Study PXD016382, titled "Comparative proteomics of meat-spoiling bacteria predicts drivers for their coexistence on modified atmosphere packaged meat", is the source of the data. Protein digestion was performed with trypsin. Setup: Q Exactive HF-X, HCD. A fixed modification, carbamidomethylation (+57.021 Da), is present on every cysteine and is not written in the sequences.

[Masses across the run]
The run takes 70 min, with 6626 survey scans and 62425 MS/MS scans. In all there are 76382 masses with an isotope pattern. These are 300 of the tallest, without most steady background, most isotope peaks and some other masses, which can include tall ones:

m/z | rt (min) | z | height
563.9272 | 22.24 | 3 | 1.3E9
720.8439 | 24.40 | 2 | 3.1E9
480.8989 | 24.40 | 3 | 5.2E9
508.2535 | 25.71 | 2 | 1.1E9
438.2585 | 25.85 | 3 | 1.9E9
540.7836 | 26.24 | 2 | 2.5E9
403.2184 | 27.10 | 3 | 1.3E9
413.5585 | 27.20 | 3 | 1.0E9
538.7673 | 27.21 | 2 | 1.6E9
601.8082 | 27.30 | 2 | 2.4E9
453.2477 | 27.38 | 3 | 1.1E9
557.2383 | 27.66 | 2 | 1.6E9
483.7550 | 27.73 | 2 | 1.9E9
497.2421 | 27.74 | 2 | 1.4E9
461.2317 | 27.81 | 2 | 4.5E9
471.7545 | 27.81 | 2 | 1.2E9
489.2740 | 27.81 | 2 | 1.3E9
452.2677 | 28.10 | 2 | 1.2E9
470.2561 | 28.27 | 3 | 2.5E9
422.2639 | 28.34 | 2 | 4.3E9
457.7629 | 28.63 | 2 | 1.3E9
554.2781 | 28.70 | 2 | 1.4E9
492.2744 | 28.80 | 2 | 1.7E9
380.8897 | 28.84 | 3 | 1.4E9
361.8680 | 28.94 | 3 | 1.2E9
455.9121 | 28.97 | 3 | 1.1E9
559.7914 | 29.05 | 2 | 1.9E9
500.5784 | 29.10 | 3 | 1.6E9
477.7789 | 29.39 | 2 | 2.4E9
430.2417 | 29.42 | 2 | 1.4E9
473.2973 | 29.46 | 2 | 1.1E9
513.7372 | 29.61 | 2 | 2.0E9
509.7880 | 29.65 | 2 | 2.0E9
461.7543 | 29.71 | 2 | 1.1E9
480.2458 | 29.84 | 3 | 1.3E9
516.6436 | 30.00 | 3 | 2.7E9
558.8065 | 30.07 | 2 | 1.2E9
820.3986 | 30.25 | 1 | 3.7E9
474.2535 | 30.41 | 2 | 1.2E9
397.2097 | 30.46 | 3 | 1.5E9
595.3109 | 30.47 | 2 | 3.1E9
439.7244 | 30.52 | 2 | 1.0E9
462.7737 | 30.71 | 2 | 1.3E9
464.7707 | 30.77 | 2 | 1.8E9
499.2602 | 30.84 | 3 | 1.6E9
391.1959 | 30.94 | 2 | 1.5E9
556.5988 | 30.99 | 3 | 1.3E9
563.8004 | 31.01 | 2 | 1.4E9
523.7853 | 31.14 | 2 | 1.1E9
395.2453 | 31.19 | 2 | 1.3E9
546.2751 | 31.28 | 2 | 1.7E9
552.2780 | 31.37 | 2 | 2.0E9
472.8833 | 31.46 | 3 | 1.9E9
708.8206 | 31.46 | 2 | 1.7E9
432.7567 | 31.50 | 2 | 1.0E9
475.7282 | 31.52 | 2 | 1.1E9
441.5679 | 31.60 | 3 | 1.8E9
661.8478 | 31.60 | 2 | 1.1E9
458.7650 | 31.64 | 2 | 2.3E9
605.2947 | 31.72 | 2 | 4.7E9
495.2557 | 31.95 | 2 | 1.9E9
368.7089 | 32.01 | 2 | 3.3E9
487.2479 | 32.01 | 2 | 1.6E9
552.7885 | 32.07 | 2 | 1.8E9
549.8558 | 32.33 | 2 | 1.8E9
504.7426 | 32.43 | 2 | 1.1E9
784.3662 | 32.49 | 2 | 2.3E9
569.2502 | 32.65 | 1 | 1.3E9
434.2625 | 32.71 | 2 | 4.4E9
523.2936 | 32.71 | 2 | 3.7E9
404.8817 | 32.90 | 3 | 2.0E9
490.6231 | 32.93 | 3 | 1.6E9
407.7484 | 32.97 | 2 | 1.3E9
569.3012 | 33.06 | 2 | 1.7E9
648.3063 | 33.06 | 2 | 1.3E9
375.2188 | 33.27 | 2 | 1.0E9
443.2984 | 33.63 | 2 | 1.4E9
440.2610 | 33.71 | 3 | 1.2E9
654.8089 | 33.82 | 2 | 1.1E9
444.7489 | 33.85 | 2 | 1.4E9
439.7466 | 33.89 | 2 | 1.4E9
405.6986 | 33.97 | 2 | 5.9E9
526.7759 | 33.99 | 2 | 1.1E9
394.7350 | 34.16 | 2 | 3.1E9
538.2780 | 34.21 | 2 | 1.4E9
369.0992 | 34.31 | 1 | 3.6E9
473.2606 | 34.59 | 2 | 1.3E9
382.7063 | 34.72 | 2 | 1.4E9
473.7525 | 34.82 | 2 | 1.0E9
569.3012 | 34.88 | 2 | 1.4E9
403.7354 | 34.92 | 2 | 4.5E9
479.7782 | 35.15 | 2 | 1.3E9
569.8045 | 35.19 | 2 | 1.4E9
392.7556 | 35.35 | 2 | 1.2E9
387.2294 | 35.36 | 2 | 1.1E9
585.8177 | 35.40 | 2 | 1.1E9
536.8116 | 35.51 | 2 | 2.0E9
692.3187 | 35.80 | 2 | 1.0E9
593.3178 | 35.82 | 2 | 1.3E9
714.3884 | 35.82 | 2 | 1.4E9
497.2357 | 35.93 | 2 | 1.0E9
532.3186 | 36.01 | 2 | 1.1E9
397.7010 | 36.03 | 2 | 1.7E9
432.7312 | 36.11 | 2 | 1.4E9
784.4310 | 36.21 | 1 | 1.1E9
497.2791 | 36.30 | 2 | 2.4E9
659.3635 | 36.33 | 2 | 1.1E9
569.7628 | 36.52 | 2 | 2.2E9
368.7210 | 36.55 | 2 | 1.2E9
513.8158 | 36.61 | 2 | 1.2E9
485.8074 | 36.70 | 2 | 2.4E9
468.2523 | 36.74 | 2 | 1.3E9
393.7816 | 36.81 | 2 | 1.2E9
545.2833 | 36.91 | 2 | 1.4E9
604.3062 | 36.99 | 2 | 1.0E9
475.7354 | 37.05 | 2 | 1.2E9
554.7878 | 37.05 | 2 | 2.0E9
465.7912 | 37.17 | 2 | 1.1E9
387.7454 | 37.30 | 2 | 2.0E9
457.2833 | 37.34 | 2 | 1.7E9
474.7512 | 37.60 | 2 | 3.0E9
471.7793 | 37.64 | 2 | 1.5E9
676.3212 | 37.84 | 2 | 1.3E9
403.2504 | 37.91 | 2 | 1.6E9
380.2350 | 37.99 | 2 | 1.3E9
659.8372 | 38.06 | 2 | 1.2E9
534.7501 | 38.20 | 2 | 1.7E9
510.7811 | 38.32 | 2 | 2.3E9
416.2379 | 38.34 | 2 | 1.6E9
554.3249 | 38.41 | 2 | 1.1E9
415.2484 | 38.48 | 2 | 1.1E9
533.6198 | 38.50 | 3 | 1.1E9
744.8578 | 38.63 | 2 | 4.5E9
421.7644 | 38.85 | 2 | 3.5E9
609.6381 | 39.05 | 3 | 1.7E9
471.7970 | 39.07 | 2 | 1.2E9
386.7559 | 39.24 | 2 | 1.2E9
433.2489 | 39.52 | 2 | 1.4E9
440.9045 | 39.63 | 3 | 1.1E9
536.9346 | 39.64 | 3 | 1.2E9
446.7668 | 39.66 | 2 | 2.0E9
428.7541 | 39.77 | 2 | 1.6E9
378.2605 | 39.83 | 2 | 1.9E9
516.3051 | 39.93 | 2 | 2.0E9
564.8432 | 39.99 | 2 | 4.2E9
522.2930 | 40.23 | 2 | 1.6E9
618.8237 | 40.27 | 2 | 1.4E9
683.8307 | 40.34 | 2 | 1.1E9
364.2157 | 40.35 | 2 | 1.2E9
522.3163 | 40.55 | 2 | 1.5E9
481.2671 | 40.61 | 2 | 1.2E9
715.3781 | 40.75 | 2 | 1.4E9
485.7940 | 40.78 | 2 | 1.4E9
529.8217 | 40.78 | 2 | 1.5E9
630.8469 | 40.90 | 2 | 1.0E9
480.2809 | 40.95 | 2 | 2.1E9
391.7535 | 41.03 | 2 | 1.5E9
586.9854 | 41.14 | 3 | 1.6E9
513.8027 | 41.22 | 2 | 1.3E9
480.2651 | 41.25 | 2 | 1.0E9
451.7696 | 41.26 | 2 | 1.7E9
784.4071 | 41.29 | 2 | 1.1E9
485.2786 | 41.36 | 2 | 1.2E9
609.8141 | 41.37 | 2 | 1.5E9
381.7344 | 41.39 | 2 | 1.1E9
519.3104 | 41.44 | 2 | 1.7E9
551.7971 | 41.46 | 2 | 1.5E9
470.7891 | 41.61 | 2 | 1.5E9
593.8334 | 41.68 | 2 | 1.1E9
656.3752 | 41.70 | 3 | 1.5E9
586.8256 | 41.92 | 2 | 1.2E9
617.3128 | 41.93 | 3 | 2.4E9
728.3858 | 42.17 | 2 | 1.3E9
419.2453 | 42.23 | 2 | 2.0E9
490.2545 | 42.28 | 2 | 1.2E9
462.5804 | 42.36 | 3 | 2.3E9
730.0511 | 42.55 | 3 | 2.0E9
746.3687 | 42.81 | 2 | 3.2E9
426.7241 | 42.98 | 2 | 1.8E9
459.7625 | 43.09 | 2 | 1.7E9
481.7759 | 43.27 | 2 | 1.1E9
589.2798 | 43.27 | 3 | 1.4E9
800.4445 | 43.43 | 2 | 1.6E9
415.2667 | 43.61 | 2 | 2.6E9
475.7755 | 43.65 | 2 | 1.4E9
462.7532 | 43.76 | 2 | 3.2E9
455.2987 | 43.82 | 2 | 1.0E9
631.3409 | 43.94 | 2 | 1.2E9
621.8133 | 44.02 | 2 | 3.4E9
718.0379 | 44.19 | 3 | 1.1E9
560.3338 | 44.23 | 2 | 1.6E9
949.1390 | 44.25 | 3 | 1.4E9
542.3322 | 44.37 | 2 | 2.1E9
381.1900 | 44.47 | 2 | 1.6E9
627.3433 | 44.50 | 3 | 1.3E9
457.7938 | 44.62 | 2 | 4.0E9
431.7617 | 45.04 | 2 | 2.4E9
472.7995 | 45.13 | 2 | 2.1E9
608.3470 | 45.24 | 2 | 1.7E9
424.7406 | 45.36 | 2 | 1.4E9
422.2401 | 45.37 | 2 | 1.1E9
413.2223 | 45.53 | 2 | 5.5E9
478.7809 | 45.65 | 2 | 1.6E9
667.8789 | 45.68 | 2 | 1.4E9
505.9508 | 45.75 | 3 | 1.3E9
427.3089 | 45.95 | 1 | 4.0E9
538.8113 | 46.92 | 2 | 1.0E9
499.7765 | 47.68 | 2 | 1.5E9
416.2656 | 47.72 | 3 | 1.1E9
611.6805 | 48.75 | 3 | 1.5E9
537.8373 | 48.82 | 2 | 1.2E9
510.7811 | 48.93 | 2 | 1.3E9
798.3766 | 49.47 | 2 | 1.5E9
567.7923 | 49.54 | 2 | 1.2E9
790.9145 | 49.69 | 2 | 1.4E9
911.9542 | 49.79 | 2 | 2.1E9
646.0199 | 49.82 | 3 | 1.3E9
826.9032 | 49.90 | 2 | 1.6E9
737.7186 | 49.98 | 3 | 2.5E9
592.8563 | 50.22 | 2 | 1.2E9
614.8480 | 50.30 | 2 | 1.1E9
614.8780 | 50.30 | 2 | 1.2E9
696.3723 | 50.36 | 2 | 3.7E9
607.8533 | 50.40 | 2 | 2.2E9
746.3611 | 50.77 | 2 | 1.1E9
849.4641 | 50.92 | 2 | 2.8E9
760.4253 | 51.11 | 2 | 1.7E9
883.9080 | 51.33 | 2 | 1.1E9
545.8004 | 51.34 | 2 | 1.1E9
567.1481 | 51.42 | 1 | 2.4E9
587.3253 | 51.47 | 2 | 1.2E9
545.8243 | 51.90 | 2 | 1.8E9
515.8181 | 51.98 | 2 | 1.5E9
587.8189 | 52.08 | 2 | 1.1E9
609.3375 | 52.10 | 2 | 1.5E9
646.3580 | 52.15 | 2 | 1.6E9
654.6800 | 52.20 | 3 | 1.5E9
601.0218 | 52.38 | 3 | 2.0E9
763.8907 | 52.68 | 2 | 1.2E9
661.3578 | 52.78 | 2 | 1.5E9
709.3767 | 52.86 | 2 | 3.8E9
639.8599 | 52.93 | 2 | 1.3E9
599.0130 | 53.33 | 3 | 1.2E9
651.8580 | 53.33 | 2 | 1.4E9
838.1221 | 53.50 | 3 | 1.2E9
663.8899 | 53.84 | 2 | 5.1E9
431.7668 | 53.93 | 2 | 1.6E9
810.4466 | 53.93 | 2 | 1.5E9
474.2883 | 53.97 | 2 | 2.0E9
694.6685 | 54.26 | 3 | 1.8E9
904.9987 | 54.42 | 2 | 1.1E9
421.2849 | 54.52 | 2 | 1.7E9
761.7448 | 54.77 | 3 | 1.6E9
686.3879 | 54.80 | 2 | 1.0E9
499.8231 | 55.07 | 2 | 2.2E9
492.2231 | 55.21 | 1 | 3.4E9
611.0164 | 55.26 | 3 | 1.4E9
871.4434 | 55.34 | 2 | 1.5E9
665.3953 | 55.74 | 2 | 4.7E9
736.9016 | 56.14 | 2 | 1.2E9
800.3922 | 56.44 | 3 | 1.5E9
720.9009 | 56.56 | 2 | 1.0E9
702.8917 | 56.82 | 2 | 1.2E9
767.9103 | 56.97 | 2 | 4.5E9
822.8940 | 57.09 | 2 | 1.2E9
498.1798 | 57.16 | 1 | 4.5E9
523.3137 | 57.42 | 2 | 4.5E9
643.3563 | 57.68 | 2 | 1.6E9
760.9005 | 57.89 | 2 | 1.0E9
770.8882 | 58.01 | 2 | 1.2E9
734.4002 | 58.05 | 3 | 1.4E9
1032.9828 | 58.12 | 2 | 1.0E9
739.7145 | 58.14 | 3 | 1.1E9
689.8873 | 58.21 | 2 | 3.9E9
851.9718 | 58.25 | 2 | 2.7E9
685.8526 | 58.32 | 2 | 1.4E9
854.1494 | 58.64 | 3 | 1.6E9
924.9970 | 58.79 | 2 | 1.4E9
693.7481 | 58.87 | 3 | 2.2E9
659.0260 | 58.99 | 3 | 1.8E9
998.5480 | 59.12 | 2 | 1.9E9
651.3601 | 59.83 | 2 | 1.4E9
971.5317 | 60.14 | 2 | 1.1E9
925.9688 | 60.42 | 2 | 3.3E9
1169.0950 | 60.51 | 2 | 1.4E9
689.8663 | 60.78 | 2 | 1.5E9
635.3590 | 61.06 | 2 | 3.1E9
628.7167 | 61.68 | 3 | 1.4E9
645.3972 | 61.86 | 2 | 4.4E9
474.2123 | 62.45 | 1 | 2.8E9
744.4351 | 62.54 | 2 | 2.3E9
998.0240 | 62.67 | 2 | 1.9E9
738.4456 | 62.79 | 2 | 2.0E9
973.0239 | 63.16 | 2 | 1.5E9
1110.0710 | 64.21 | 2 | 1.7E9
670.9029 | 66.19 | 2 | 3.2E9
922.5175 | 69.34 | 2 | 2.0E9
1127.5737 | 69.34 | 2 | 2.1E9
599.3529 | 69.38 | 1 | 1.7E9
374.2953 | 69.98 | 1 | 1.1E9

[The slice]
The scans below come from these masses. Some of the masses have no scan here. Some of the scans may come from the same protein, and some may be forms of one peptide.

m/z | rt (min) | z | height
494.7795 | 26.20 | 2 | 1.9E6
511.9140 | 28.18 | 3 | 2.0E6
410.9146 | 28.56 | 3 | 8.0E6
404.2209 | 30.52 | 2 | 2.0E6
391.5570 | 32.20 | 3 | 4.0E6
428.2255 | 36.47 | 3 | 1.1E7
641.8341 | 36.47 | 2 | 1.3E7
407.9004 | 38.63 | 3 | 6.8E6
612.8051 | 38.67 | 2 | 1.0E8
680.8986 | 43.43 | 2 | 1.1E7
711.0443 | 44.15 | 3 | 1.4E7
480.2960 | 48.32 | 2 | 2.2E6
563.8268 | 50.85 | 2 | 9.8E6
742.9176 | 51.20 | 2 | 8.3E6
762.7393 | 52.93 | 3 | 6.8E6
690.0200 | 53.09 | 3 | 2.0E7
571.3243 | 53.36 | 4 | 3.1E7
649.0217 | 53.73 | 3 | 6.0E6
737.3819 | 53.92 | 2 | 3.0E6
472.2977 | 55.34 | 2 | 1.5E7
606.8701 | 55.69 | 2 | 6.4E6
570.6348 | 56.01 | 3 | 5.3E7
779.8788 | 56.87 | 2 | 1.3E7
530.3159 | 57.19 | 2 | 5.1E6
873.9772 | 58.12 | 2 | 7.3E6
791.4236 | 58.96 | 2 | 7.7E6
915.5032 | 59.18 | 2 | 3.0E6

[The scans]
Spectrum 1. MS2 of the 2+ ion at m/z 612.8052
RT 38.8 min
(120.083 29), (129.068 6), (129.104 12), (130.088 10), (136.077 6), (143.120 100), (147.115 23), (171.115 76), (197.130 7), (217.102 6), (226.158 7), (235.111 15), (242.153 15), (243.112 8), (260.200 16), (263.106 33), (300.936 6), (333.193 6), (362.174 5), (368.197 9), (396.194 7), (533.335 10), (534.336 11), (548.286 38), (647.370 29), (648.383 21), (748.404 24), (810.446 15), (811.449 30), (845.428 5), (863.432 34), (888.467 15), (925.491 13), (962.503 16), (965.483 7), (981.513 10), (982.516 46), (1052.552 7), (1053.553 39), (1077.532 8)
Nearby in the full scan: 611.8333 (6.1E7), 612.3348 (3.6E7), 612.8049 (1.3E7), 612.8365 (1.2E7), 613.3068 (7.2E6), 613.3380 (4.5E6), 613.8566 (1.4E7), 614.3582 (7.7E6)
Explained peaks: y3 333.193 | y5 548.286 | y7 748.404 | y8 863.432 | y9 962.503 | y10 1077.532 | b2 263.106 | b3 362.174 | y8-H2O 845.428 | a2 235.111 | immonium F 120.083
Rank 1: FDVDTVSQTGR, probability 0.99
From: DNA gyrase subunit A (gyrA, A0AAW9K1X2)

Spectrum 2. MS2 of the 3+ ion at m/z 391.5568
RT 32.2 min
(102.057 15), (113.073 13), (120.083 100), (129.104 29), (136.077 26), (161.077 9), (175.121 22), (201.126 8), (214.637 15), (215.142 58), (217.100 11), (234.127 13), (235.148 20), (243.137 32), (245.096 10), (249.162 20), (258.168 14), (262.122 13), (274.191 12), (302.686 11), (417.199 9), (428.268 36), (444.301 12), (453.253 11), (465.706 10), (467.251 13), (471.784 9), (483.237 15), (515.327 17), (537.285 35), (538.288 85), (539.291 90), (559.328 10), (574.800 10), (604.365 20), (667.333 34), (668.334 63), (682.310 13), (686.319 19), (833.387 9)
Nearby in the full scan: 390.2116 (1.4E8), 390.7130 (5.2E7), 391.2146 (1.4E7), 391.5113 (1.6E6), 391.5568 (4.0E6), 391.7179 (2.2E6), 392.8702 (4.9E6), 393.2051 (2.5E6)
Explained peaks: y1 175.121 | y2 274.191 | y4 444.301 | y5 559.328 | y8++ 471.784 | b4-H2O 483.237 | a1 102.057
Rank 1: ETNRIDAVVR, probability 0.90
From: 3-phosphoshikimate 1-carboxyvinyltransferase (aroA, A0AAW9JVI0)

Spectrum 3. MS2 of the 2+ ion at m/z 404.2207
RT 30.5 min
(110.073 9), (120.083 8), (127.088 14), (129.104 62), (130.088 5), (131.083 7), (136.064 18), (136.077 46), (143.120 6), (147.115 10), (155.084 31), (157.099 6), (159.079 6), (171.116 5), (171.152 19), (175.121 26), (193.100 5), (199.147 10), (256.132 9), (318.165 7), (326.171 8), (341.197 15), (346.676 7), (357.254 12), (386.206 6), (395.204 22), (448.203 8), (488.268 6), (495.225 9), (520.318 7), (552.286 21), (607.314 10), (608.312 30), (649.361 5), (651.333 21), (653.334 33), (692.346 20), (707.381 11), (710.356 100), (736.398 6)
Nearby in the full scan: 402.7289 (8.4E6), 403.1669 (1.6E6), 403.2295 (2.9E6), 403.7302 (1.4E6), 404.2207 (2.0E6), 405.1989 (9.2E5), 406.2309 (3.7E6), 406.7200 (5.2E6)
Explained peaks: y1 147.115 | y3 357.254 | y4 520.318 | y5 649.361 | y6 736.398 | b2 159.079 | y1-H2O 129.104 | y1-NH3 130.088 | a2 131.083 | immonium Y 136.077
Rank 1: ASEYPIK, probability 0.99
From: DNA gyrase subunit A (gyrA, A0AAW9K1X2)

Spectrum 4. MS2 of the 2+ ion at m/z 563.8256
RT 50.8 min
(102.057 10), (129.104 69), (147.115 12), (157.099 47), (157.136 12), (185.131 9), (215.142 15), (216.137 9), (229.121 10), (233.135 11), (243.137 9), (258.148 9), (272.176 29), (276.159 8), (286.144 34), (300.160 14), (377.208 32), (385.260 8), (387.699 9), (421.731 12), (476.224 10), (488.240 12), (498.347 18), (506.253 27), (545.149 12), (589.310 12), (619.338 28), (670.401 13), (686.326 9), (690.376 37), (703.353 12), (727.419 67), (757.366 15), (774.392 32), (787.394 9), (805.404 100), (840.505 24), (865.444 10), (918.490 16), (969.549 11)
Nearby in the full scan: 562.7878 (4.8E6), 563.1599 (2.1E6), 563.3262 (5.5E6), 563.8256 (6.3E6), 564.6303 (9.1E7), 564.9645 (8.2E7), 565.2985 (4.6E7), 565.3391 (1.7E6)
Explained peaks: y2 272.176 | y3 385.260 | y4 498.347 | y6 670.401 | y7 727.419 | y8 840.505 | y9 969.549 | b2 157.099 | b3 286.144 | a2 129.104 | a3 258.148 | EIG internal 300.160 | immonium E 102.057
Rank 1: GVEIGGDLIPR isolated at M+1, probability 0.99
From: 3-phosphoshikimate 1-carboxyvinyltransferase (aroA, A0AAW9JVI0)

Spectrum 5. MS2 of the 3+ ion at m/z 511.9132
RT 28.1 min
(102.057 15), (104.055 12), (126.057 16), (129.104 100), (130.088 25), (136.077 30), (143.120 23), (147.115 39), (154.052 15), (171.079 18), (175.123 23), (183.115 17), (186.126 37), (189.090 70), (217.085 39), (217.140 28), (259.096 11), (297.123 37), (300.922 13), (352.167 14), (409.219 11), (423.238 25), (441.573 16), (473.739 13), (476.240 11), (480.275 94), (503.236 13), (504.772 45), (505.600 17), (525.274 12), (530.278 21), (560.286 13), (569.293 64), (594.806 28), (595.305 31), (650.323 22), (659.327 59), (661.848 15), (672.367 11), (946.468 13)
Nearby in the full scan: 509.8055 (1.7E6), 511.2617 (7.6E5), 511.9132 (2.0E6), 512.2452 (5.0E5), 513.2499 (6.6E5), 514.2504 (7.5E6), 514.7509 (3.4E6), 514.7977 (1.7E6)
Explained peaks: no assignments
Rank 1: unidentified

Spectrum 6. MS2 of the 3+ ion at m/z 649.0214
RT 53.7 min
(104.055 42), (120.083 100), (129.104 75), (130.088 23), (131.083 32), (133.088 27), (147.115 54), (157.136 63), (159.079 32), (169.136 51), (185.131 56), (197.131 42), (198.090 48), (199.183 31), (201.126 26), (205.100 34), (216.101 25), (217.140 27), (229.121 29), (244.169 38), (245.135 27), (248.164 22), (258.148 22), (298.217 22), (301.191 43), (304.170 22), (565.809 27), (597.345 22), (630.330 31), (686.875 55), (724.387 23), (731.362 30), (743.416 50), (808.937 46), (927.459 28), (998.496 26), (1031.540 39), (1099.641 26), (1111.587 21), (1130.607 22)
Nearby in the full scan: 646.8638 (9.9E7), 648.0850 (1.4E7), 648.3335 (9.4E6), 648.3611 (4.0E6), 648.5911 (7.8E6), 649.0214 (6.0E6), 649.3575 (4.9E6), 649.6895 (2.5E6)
Explained peaks: y1 147.115 | y2 248.164 | y9 1031.540 | y10 1130.607 | y10++ 565.809 | y11++ 630.330 | y12++ 686.875 | y13++ 743.416 | y14++ 808.937 | b2 159.079 | b3 216.101 | y1-H2O 129.104 | y1-NH3 130.088 | y3-H2O 301.191 | b3-H2O 198.090 | a2 131.083 | LA-CO internal 157.136 | LA internal 185.131 | EV-CO internal 201.126 | LM-CO internal 217.140 | EV internal 229.121 | LM internal 245.135 | SGL internal 258.148 | immonium M 104.055
Rank 1: ASGLMLLEVGNHYQLATK, probability 0.99
From: Segregation and condensation protein B (scpB, A0AAW9JUC5)

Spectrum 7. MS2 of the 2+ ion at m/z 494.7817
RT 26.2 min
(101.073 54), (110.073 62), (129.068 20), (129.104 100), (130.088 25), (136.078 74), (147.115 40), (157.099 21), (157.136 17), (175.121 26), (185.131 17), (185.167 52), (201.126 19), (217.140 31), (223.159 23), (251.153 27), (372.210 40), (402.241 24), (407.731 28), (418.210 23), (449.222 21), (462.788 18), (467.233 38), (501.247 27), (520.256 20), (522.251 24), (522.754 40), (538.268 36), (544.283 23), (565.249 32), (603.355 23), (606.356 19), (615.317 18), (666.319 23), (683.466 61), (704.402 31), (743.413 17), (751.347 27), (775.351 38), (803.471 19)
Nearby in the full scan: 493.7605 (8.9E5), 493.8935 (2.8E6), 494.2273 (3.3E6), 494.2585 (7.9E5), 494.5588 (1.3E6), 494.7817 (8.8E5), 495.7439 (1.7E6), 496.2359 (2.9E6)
Explained peaks: y1 147.115 | y6 603.355 | y7 704.402 | b2 157.099 | y1-NH3 130.088 | y8-H2O++ 407.731 | a2 129.104
Rank 1: GVQTSGALQK, probability 0.90
From: Segregation and condensation protein B (scpB, A0AAW9JUC5)

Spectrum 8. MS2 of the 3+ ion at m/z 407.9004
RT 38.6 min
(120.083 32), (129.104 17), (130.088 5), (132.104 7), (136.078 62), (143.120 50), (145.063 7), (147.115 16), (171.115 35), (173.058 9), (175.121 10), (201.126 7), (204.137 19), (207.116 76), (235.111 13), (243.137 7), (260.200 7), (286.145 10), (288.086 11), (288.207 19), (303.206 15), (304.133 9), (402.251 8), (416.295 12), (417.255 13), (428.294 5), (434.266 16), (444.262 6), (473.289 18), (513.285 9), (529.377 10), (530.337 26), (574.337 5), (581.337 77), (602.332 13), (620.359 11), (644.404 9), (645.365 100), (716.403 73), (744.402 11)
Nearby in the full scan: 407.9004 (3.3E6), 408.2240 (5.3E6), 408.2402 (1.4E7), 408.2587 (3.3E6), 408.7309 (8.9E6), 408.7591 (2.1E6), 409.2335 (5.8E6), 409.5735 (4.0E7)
Explained peaks: y1 175.121 | y2 288.207 | y3 402.251 | y4 473.289 | y5 620.359 | b4 444.262 | b6 602.332 | b5-H2O 513.285 | a6 574.337 | immonium F 120.083
Rank 1: RTSVSAFANIR, probability 0.90
From: DNA gyrase subunit A (gyrA, A0AAW9K1X2)
Looks chimeric with: DGDLLVGK (2+), giving y1 147.115 | b2 173.058 | y2 204.137 | b3 288.086 | y3 303.206 | y4 416.295 | y5 529.377 | y6 644.404

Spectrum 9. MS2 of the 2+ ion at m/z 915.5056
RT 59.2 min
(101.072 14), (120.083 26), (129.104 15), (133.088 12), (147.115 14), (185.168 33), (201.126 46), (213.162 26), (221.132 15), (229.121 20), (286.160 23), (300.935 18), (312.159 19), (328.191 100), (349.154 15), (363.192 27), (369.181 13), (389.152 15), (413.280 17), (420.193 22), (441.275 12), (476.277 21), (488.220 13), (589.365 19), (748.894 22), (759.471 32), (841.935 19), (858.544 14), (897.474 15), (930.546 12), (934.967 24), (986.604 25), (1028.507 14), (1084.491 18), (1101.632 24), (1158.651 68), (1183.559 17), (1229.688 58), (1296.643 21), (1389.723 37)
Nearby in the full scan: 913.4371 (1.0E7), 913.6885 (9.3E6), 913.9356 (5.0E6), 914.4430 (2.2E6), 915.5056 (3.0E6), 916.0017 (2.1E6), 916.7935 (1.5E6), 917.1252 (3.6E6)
Explained peaks: y1 147.115 | y3 363.192 | y4 476.277 | y5 589.365 | y7 759.471 | y8 858.544 | y10 986.604 | y11 1101.632 | y12 1158.651 | y13 1229.688 | y14 1389.723 | b2 213.162 | b3 328.191 | b4 441.275 | y1-H2O 129.104 | a2 185.168 | a4 413.280 | LS internal 201.126 | DL internal 229.121 | DLC internal 389.152 | VDLC internal 488.220
Rank 1: IVDLCAGN(+0.98)GAVGLLLSEK, probability 0.98
From: tRNA1(Val) (Adenine(37)-N6)-methyltransferase (RAK27_10860, A0AAW9JV62)

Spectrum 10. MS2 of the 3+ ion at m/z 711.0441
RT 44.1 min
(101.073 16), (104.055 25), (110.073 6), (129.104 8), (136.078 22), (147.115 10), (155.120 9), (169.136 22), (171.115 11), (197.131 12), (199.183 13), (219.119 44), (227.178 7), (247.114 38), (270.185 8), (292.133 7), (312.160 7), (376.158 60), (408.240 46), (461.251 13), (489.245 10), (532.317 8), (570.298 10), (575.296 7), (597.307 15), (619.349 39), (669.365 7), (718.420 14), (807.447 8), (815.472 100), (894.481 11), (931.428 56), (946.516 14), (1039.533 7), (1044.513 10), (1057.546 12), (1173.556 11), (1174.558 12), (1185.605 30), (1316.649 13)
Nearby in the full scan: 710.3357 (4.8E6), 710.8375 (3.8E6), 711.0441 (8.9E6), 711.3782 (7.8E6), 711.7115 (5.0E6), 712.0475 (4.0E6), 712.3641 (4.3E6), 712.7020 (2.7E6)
Explained peaks: y1 147.115 | y5 532.317 | y6 619.349 | y7 718.420 | y8 815.472 | y8++ 408.240 | y9 946.516 | b6 597.307 | b8 807.447 | b9 894.481 | b10 1057.546 | b11 1185.605 | b12 1316.649 | y1-H2O 129.104 | b10-H2O 1039.533 | PV-CO internal 169.136 | PV internal 197.131 | YQ internal 292.133 | PVSSAQ internal 570.298 | immonium Q 101.073 | immonium M 104.055 | immonium H 110.073 | immonium Y 136.078
Rank 1: GTTSLHPISYQMPVSSAQVK, probability 0.99
From: 3-phosphoshikimate 1-carboxyvinyltransferase (aroA, A0AAW9JVI0)
Looks chimeric with: M(+15.99)VEIPDEEWQK (2+), giving b2 247.114 | b3 376.158 | b4 489.245 | y7 931.428 | y8 1044.513 | y9 1173.556

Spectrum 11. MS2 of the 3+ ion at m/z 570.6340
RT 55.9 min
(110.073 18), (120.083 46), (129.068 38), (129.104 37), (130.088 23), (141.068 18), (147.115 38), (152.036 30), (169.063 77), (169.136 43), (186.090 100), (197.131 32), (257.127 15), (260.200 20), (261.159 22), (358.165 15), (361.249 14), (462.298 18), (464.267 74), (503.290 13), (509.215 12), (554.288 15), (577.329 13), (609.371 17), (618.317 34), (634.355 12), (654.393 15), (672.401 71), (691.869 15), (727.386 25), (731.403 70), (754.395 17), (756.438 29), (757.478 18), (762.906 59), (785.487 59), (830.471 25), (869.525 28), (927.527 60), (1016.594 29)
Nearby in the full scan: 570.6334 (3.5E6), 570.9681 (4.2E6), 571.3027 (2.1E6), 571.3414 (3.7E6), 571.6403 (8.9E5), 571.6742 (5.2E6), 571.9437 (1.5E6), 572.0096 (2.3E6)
Explained peaks: y1 147.115 | y2 260.200 | y3 361.249 | y4 462.298 | y5 609.371 | y6 756.438 | y7 869.525 | y8 1016.594 | y9++ 577.329 | y10++ 634.355 | y11++ 691.869 | y12++ 727.386 | y13++ 762.906 | b2 186.090 | b3 257.127 | y1-H2O 129.104 | y1-NH3 130.088 | y13-NH3++ 754.395 | b2-NH3 169.063 | immonium H 110.073 | immonium F 120.083
Rank 1: GQAADNHFLFFTTLK, probability 0.99
From: DNA gyrase subunit A (gyrA, A0AAW9K1X2)
Looks chimeric with: KLSLTEIPVIDEINK (3+), giving y2 261.159 | y4 503.290 | y5 618.317 | b6 672.401 | y6 731.403 | b7 785.487 | y7 830.471 | y8 927.527

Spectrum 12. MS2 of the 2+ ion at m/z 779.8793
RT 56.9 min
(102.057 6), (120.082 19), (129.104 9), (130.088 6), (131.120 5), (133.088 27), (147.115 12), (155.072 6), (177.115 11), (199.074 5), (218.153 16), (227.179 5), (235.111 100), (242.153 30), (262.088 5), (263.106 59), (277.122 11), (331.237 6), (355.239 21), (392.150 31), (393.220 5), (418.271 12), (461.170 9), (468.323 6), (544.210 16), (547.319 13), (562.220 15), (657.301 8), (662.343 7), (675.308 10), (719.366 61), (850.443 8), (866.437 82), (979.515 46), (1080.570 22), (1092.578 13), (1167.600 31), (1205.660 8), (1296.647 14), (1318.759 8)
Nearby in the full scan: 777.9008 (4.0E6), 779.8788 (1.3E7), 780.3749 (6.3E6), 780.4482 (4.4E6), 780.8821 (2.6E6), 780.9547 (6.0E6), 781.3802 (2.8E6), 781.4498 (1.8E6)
Explained peaks: y1 147.115 | y2 218.153 | y3 331.237 | y4 418.271 | y5 547.319 | y6 662.343 | y7 719.366 | y8 866.437 | y9 979.515 | y10 1080.570 | y11 1167.600 | y12 1296.647 | b2 263.106 | b3 392.150 | y1-H2O 129.104 | y1-NH3 130.088 | b4-H2O 461.170 | b5-H2O 562.220 | b6-H2O 675.308 | a2 235.111 | FE internal 277.122 | immonium E 102.057 | immonium F 120.082
Rank 1: DFESTLFGDESIAK, probability 0.99
From: 3-phosphoshikimate 1-carboxyvinyltransferase (aroA, A0AAW9JVI0)
Looks chimeric with: LQLLIESQLEM(+15.99)VK (2+), giving b2 242.153 | b3 355.239 | y3 393.220 | b4 468.323 | y7 850.443 | y9 1092.578 | y10 1205.660

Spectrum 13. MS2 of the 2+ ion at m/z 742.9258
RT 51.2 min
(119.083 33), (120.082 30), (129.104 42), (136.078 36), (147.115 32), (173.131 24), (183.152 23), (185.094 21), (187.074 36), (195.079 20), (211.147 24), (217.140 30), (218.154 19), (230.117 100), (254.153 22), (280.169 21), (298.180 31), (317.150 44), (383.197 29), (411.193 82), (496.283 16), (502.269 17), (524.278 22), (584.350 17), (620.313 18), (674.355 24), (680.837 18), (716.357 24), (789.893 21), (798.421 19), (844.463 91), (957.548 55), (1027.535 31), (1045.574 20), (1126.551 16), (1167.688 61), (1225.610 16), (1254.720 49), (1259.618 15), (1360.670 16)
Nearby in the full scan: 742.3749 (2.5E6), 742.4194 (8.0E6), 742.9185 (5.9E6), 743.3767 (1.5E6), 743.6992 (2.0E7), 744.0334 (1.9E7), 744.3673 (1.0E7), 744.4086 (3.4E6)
Explained peaks: y5 674.355 | y7 844.463 | y8 957.548 | y10 1167.688 | y10++ 584.350 | y11 1254.720 | b2 230.117 | b3 317.150 | SPI-H2O internal 280.169 | SPI internal 298.180
Rank 1: TQSPIIGIELQER isolated at M+1, probability 0.80
From: tRNA1(Val) (Adenine(37)-N6)-methyltransferase (RAK27_10860, A0AAW9JV62), if the peptide is right

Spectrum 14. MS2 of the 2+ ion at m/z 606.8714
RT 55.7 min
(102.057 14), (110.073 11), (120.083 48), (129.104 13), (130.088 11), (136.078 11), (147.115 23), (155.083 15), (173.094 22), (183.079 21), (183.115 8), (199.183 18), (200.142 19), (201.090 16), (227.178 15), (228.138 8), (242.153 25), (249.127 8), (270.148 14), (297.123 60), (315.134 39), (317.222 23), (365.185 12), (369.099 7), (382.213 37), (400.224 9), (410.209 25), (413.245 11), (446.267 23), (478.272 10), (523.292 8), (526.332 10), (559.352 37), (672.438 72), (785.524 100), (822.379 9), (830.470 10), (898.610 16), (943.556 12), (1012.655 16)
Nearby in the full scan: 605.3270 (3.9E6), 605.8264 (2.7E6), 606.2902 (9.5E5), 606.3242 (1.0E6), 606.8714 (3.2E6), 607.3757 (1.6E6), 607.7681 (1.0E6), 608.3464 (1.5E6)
Explained peaks: y1 147.115 | y3 317.222 | y4 446.267 | y5 559.352 | y6 672.438 | y7 785.524 | y8 898.610 | y9 1012.655 | b2 201.090 | b3 315.134 | y1-H2O 129.104 | y1-NH3 130.088 | b2-H2O 183.079 | b3-H2O 297.123 | b4-H2O 410.209 | b5-H2O 523.292 | a1 102.057 | a2 173.094 | IL-CO internal 199.183 | NI-CO internal 200.142 | IL internal 227.178 | NI internal 228.138 | LIEG internal 413.245
Rank 1: EANILLIEGIK, probability 0.99
From: tRNA1(Val) (Adenine(37)-N6)-methyltransferase (RAK27_10860, A0AAW9JV62)

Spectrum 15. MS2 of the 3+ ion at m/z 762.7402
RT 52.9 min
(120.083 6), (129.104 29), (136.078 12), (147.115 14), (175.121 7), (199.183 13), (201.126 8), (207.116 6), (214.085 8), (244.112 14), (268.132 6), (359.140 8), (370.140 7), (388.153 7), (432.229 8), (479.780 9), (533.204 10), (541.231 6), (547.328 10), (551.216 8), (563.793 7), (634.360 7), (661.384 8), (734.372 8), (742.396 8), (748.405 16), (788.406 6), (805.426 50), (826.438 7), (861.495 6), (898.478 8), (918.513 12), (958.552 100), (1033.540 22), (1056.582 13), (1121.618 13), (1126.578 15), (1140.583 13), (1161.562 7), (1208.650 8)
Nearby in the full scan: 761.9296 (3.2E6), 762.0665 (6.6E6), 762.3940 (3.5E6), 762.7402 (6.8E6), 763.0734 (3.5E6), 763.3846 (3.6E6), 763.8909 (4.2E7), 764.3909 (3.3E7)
Explained peaks: y1 175.121 | y5 547.328 | y6 634.360 | y7 748.405 | y8 805.426 | y9 918.513 | y10 1033.540 | b2 244.112 | b3 359.140 | b7 742.396 | b11 1140.583 | y8-NH3 788.406
Rank 1: GWDALKAPTEAIDIGNSGTTIR, probability 0.99
From: 3-phosphoshikimate 1-carboxyvinyltransferase (aroA, A0AAW9JVI0)

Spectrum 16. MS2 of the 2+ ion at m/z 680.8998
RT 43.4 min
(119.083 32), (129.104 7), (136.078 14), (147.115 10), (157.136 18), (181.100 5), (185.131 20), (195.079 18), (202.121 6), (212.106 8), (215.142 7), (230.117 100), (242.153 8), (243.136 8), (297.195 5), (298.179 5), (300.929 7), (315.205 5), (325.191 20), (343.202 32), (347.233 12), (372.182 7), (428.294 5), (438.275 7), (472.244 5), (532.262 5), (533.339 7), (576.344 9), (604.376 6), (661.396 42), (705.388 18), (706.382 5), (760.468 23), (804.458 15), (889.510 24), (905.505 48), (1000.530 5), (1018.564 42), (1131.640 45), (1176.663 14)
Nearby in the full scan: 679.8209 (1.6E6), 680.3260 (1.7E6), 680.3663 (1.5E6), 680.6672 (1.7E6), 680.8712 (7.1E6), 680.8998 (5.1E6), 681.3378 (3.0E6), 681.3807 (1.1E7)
Explained peaks: y1 147.115 | y5 576.344 | y6 705.388 | y7 804.458 | y8 905.505 | y11 1176.663 | b2 185.131 | b3 242.153 | b4 343.202 | y1-H2O 129.104 | b4-H2O 325.191 | b5-H2O 438.275 | a2 157.136 | a4 315.205 | AGT-H2O internal 212.106 | AGT internal 230.117
Rank 1: LAGTITVETSQLK, probability 0.99
From: 3-phosphoshikimate 1-carboxyvinyltransferase (aroA, A0AAW9JVI0)

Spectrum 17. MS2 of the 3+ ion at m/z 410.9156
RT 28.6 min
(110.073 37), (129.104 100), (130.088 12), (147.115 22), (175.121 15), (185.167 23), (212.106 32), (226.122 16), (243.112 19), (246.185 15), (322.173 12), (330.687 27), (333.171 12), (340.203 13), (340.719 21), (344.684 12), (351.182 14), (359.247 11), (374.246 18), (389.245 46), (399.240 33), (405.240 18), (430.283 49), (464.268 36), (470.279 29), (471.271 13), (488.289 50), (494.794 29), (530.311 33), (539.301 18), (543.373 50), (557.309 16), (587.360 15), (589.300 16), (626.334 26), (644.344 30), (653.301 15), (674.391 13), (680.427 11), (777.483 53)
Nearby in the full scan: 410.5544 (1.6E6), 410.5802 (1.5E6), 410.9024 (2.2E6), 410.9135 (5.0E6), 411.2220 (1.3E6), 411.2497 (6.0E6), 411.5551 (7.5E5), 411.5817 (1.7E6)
Explained peaks: y1 175.121 | y3 359.247 | y4 430.283 | y5 543.373 | y6 680.427 | y6++ 340.719 | y7 777.483 | y7++ 389.245 | y9++ 494.794 | b3 340.203 | b6++ 344.684 | b2-NH3 226.122 | precursor-NH3+++ 405.240 | immonium H 110.073
Rank 1: KNPNPHLAIAR, probability 0.90
From: tRNA1(Val) (Adenine(37)-N6)-methyltransferase (RAK27_10860, A0AAW9JV62)
Looks chimeric with: RLEASSVNGAVK (3+), giving y1 147.115 | y2 246.185 | y4 374.246 | b3 399.240 | b4 470.279 | y5 488.289 | b5 557.309 | y6 587.360 | b6 644.344 | y7 674.391

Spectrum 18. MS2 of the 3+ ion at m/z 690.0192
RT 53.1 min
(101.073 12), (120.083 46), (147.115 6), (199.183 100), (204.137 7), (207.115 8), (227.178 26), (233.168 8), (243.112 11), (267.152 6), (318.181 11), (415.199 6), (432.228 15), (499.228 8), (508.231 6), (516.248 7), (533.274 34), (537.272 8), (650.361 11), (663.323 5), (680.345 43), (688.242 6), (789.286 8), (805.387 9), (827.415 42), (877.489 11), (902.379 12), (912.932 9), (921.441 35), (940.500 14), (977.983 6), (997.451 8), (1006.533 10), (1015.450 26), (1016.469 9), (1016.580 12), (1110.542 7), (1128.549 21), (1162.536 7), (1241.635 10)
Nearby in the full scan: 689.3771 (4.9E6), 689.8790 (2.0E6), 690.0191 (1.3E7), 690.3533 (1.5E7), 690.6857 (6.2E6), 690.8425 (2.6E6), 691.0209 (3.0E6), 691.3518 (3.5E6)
Explained peaks: y1 147.115 | y2 204.137 | y3 318.181 | y4 432.228 | y5 533.274 | y6 680.345 | y7 827.415 | y8 940.500 | y16++ 921.441 | y17++ 977.983 | b2 227.178 | b9++ 508.231 | b10 1128.549 | b11 1241.635 | y4-NH3 415.199 | y5-NH3 516.248 | y6-NH3 663.323 | y16-NH3++ 912.932 | b9-H2O 997.451 | b9-H2O++ 499.228 | b10-H2O 1110.542 | a2 199.183 | immonium F 120.083
Rank 1: LISCSTHDTLLFFTNNGK, probability 0.99
From: DNA gyrase subunit A (gyrA, A0AAW9K1X2)
Looks chimeric with: GANMENILNFEK (2+), giving b3 243.112 | y4 537.272 | y5 650.361 | y7 877.489 | y8 1006.533

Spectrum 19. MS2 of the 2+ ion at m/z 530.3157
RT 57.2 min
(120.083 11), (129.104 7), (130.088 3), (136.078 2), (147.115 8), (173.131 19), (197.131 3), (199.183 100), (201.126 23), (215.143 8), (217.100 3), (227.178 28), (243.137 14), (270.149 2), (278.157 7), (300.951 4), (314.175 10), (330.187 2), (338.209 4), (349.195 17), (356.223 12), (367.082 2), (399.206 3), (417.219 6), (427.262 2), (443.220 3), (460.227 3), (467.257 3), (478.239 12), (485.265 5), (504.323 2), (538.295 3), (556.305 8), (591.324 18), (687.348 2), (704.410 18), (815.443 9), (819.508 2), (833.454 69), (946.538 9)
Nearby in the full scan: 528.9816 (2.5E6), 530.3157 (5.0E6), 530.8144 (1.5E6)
Explained peaks: y1 147.115 | y2 278.157 | y3 349.195 | y4 478.239 | y5 591.324 | y6 704.410 | y7 833.454 | y8 946.538 | b2 227.178 | b3 356.223 | y1-H2O 129.104 | y1-NH3 130.088 | y4-H2O 460.227 | y7-H2O 815.443 | b3-H2O 338.209 | a2 199.183 | IE-CO internal 215.143 | IE internal 243.137 | LEA internal 314.175 | ILEA internal 427.262 | EILE internal 485.265
Rank 1: LIEILEAMK, probability 0.99
From: tRNA1(Val) (Adenine(37)-N6)-methyltransferase (RAK27_10860, A0AAW9JV62)

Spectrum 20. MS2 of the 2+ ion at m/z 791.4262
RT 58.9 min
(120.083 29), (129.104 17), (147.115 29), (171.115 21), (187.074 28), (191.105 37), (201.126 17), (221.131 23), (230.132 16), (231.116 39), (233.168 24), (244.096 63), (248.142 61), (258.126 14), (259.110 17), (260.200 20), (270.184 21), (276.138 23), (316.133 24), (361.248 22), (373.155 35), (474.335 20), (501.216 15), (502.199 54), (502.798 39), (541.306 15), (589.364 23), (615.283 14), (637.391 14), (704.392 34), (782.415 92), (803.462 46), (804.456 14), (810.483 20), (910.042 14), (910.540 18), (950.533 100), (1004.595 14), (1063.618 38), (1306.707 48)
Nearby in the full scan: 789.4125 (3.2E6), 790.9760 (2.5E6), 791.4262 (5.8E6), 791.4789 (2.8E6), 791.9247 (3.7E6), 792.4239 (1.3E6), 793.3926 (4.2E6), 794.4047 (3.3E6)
Explained peaks: y1 147.115 | y2 260.200 | y3 361.248 | y4 474.335 | y5 589.364 | y6 704.392 | y7 803.462 | y8 950.533 | y9 1063.618 | y12 1306.707 | b2 276.138 | y1-H2O 129.104 | b2-H2O 258.126 | b2-NH3 259.110 | b3-NH3 316.133 | b4-NH3 373.155 | b5-H2O 501.216 | b5-NH3 502.199 | b6-NH3 615.283 | a2 248.142 | precursor-H2O++ 782.415 | GE internal 187.074 | GGE internal 244.096 | immonium F 120.083
Rank 1: QFGGEIFVDDLTIK, probability 0.99
From: 3-phosphoshikimate 1-carboxyvinyltransferase (aroA, A0AAW9JVI0)

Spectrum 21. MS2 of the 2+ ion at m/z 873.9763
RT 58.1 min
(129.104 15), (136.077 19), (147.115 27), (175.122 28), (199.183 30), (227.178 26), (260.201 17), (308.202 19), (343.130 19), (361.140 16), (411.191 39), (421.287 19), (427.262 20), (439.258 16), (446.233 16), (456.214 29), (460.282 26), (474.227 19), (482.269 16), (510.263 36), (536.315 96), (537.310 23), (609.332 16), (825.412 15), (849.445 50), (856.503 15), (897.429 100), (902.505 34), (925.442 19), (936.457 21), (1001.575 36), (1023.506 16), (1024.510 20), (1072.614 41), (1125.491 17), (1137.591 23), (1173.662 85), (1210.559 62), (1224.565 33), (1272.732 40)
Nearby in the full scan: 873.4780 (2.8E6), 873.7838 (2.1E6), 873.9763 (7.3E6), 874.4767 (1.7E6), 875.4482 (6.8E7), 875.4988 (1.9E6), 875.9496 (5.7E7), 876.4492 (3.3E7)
Explained peaks: no assignments
Rank 1: unknown

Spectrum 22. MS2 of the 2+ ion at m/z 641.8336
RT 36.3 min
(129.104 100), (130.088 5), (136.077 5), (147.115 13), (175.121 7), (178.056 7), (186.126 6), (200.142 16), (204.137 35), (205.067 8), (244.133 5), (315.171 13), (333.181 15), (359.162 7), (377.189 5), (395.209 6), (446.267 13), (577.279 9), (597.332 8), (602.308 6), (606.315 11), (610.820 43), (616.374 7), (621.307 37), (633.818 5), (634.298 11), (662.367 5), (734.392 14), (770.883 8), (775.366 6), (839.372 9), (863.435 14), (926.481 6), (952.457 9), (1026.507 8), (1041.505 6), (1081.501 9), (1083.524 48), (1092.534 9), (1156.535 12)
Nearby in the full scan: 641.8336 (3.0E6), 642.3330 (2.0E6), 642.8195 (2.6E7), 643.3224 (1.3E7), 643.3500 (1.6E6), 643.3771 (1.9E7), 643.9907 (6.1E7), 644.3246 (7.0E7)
Explained peaks: y1 175.121 | y3 395.209 | y5 621.307 | y6 734.392 | y7 863.435 | y8 1026.507 | y9 1083.524 | y10++ 606.315 | b2 200.142 | immonium Y 136.077
Rank 1: AKGYEIPEYGR, probability 0.99
From: DNA gyrase subunit A (gyrA, A0AAW9K1X2)
Looks chimeric with: KDDYM(+15.99)GIIEGK (2+), giving y1 147.115 | y2 204.137 | b2 244.133 | y3 333.181 | b3 359.162 | y4 446.267 | y6 616.374 | b7 839.372 | y8 926.481 | b8 952.457 | y9 1041.505 | b9 1081.501 | y10 1156.535

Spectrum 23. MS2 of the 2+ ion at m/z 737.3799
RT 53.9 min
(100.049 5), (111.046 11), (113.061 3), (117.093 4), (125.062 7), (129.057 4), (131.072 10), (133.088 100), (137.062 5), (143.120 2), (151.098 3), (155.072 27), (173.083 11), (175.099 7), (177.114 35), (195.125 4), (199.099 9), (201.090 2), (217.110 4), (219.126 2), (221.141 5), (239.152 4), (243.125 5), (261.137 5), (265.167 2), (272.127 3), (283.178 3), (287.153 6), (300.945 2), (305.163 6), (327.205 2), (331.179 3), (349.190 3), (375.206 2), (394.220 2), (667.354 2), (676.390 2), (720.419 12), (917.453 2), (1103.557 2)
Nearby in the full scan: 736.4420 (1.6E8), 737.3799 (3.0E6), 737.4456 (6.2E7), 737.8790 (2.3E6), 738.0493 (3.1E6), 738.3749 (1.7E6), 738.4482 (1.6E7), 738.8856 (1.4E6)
Explained peaks: y5 667.354 | y7 917.453 | y9 1103.557 | b2 201.090 | b3 272.127
Rank 1: AEAVSVSYPEFFK, probability 0.90
From: 3-phosphoshikimate 1-carboxyvinyltransferase (aroA, A0AAW9JVI0)

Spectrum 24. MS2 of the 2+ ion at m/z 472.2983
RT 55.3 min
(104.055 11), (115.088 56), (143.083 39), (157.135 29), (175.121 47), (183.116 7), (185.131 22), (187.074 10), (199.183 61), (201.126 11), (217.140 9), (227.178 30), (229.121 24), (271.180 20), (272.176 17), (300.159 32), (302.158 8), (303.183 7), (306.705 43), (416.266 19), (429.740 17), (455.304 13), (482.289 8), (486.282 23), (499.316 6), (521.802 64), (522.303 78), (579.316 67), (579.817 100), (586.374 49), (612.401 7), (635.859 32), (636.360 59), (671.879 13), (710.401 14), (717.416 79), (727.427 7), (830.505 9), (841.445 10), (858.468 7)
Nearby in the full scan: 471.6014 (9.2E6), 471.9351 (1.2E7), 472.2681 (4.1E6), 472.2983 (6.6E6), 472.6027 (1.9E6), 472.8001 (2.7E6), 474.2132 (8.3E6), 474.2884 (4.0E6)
Explained peaks: y1 175.121 | y3 303.183 | y4 416.266 | y6 586.374 | y7 717.416 | y8 830.505 | b2 227.178 | a2 199.183 | LMG internal 302.158 | immonium M 104.055
Rank 1: LLMGILAGR, probability 0.99
From: 3-phosphoshikimate 1-carboxyvinyltransferase (aroA, A0AAW9JVI0)
Looks chimeric with: AALDALMDIARPR (3+), giving b2 143.083 | y2 272.176 | y4 499.316 | y5 612.401 | y6 727.427 | y7 858.468

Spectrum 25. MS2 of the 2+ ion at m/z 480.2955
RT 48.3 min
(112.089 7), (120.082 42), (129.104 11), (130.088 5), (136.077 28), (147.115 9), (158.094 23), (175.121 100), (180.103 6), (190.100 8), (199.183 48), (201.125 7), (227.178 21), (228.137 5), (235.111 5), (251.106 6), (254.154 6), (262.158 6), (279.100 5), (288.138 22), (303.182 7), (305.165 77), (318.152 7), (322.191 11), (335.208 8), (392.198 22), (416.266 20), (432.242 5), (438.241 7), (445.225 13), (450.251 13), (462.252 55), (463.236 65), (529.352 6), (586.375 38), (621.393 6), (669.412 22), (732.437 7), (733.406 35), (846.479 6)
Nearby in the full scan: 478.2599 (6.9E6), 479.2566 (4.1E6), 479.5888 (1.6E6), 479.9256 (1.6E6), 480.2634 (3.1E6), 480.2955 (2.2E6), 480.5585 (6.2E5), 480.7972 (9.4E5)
Compared with scan 24, the neutral mass is about 15.99 Da heavier. Recurring here: that scan's b2, y1, y3, y4 and y6. Moved by the same mass: that scan's y7 to 733.406.
Explained peaks: y1 175.121 | y3 303.182 | y4 416.266 | y5 529.352 | y6 586.375 | y7 733.406 | b2 227.178 | y1-NH3 158.094 | y7-CH4SO 669.412 | a2 199.183 | LM(+15.99)G internal 318.152 | immonium R-NH3 112.089
Rank 1: LLM(+15.99)GILAGR, probability 0.99
From: 3-phosphoshikimate 1-carboxyvinyltransferase (aroA, A0AAW9JVI0)

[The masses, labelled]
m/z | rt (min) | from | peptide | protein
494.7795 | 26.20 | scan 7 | GVQTSGALQK | scpB
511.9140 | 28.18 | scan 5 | unknown | -
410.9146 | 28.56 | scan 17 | KNPNPHLAIAR | tRNA1(Val) (Adenine(37)-N6)-methyltransferase (A0AAW9JV62)
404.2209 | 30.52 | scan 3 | ASEYPIK | gyrA
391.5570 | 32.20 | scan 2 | ETNRIDAVVR | aroA
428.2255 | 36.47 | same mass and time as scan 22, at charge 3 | AKGYEIPEYGR | gyrA
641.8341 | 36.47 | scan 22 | AKGYEIPEYGR | gyrA
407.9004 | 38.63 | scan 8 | RTSVSAFANIR | gyrA
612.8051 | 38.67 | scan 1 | FDVDTVSQTGR | gyrA
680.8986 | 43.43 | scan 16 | LAGTITVETSQLK | aroA
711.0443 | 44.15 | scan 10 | GTTSLHPISYQMPVSSAQVK | aroA
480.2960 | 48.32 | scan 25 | LLM(+15.99)GILAGR | aroA
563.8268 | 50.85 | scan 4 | GVEIGGDLIPR isolated at M+1 | aroA
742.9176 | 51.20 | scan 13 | TQSPIIGIELQER isolated at M+1 (uncertain) | tRNA1(Val) (Adenine(37)-N6)-methyltransferase (A0AAW9JV62), if the peptide is right
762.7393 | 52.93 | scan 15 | GWDALKAPTEAIDIGNSGTTIR | aroA
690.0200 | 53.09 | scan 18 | LISCSTHDTLLFFTNNGK | gyrA
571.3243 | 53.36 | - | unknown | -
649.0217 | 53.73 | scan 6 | ASGLMLLEVGNHYQLATK | scpB
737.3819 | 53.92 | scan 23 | AEAVSVSYPEFFK | aroA
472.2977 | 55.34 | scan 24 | LLMGILAGR | aroA
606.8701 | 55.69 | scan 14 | EANILLIEGIK | tRNA1(Val) (Adenine(37)-N6)-methyltransferase (A0AAW9JV62)
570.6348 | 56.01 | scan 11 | GQAADNHFLFFTTLK | gyrA
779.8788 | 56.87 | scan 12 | DFESTLFGDESIAK | aroA
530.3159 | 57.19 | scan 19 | LIEILEAMK | tRNA1(Val) (Adenine(37)-N6)-methyltransferase (A0AAW9JV62)
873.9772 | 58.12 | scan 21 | unknown | -
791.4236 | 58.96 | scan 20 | QFGGEIFVDDLTIK | aroA
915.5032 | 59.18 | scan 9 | IVDLCAGN(+0.98)GAVGLLLSEK | tRNA1(Val) (Adenine(37)-N6)-methyltransferase (A0AAW9JV62)

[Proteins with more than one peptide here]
- Scans 1, 3, 8, 11, 18 and 22: 6 peptides of DNA gyrase subunit A (gyrA, A0AAW9K1X2). These scans cover residues 548-565, 569-579, 606-620, 625-635, 726-732 and 775-785 of its 849 residues.
- Scans 2, 4, 10, 12, 15, 16, 20, 23, 24 and 25: 9 peptides of 3-phosphoshikimate 1-carboxyvinyltransferase (aroA, A0AAW9JVI0). These scans cover residues 75-119, 151-170, 202-215, 288-311, 342-351 and 409-421 of its 428 residues.
- Scans 6 and 7: 2 peptides of Segregation and condensation protein B (scpB, A0AAW9JUC5). These scans cover residues 51-68 and 114-123 of its 194 residues.
- Scans 9, 14, 17 and 19: 4 peptides of tRNA1(Val) (Adenine(37)-N6)-methyltransferase (RAK27_10860, A0AAW9JV62). These scans cover residues 51-68, 136-146, 179-187 and 206-216 of its 251 residues. Scan 13 may belong here too.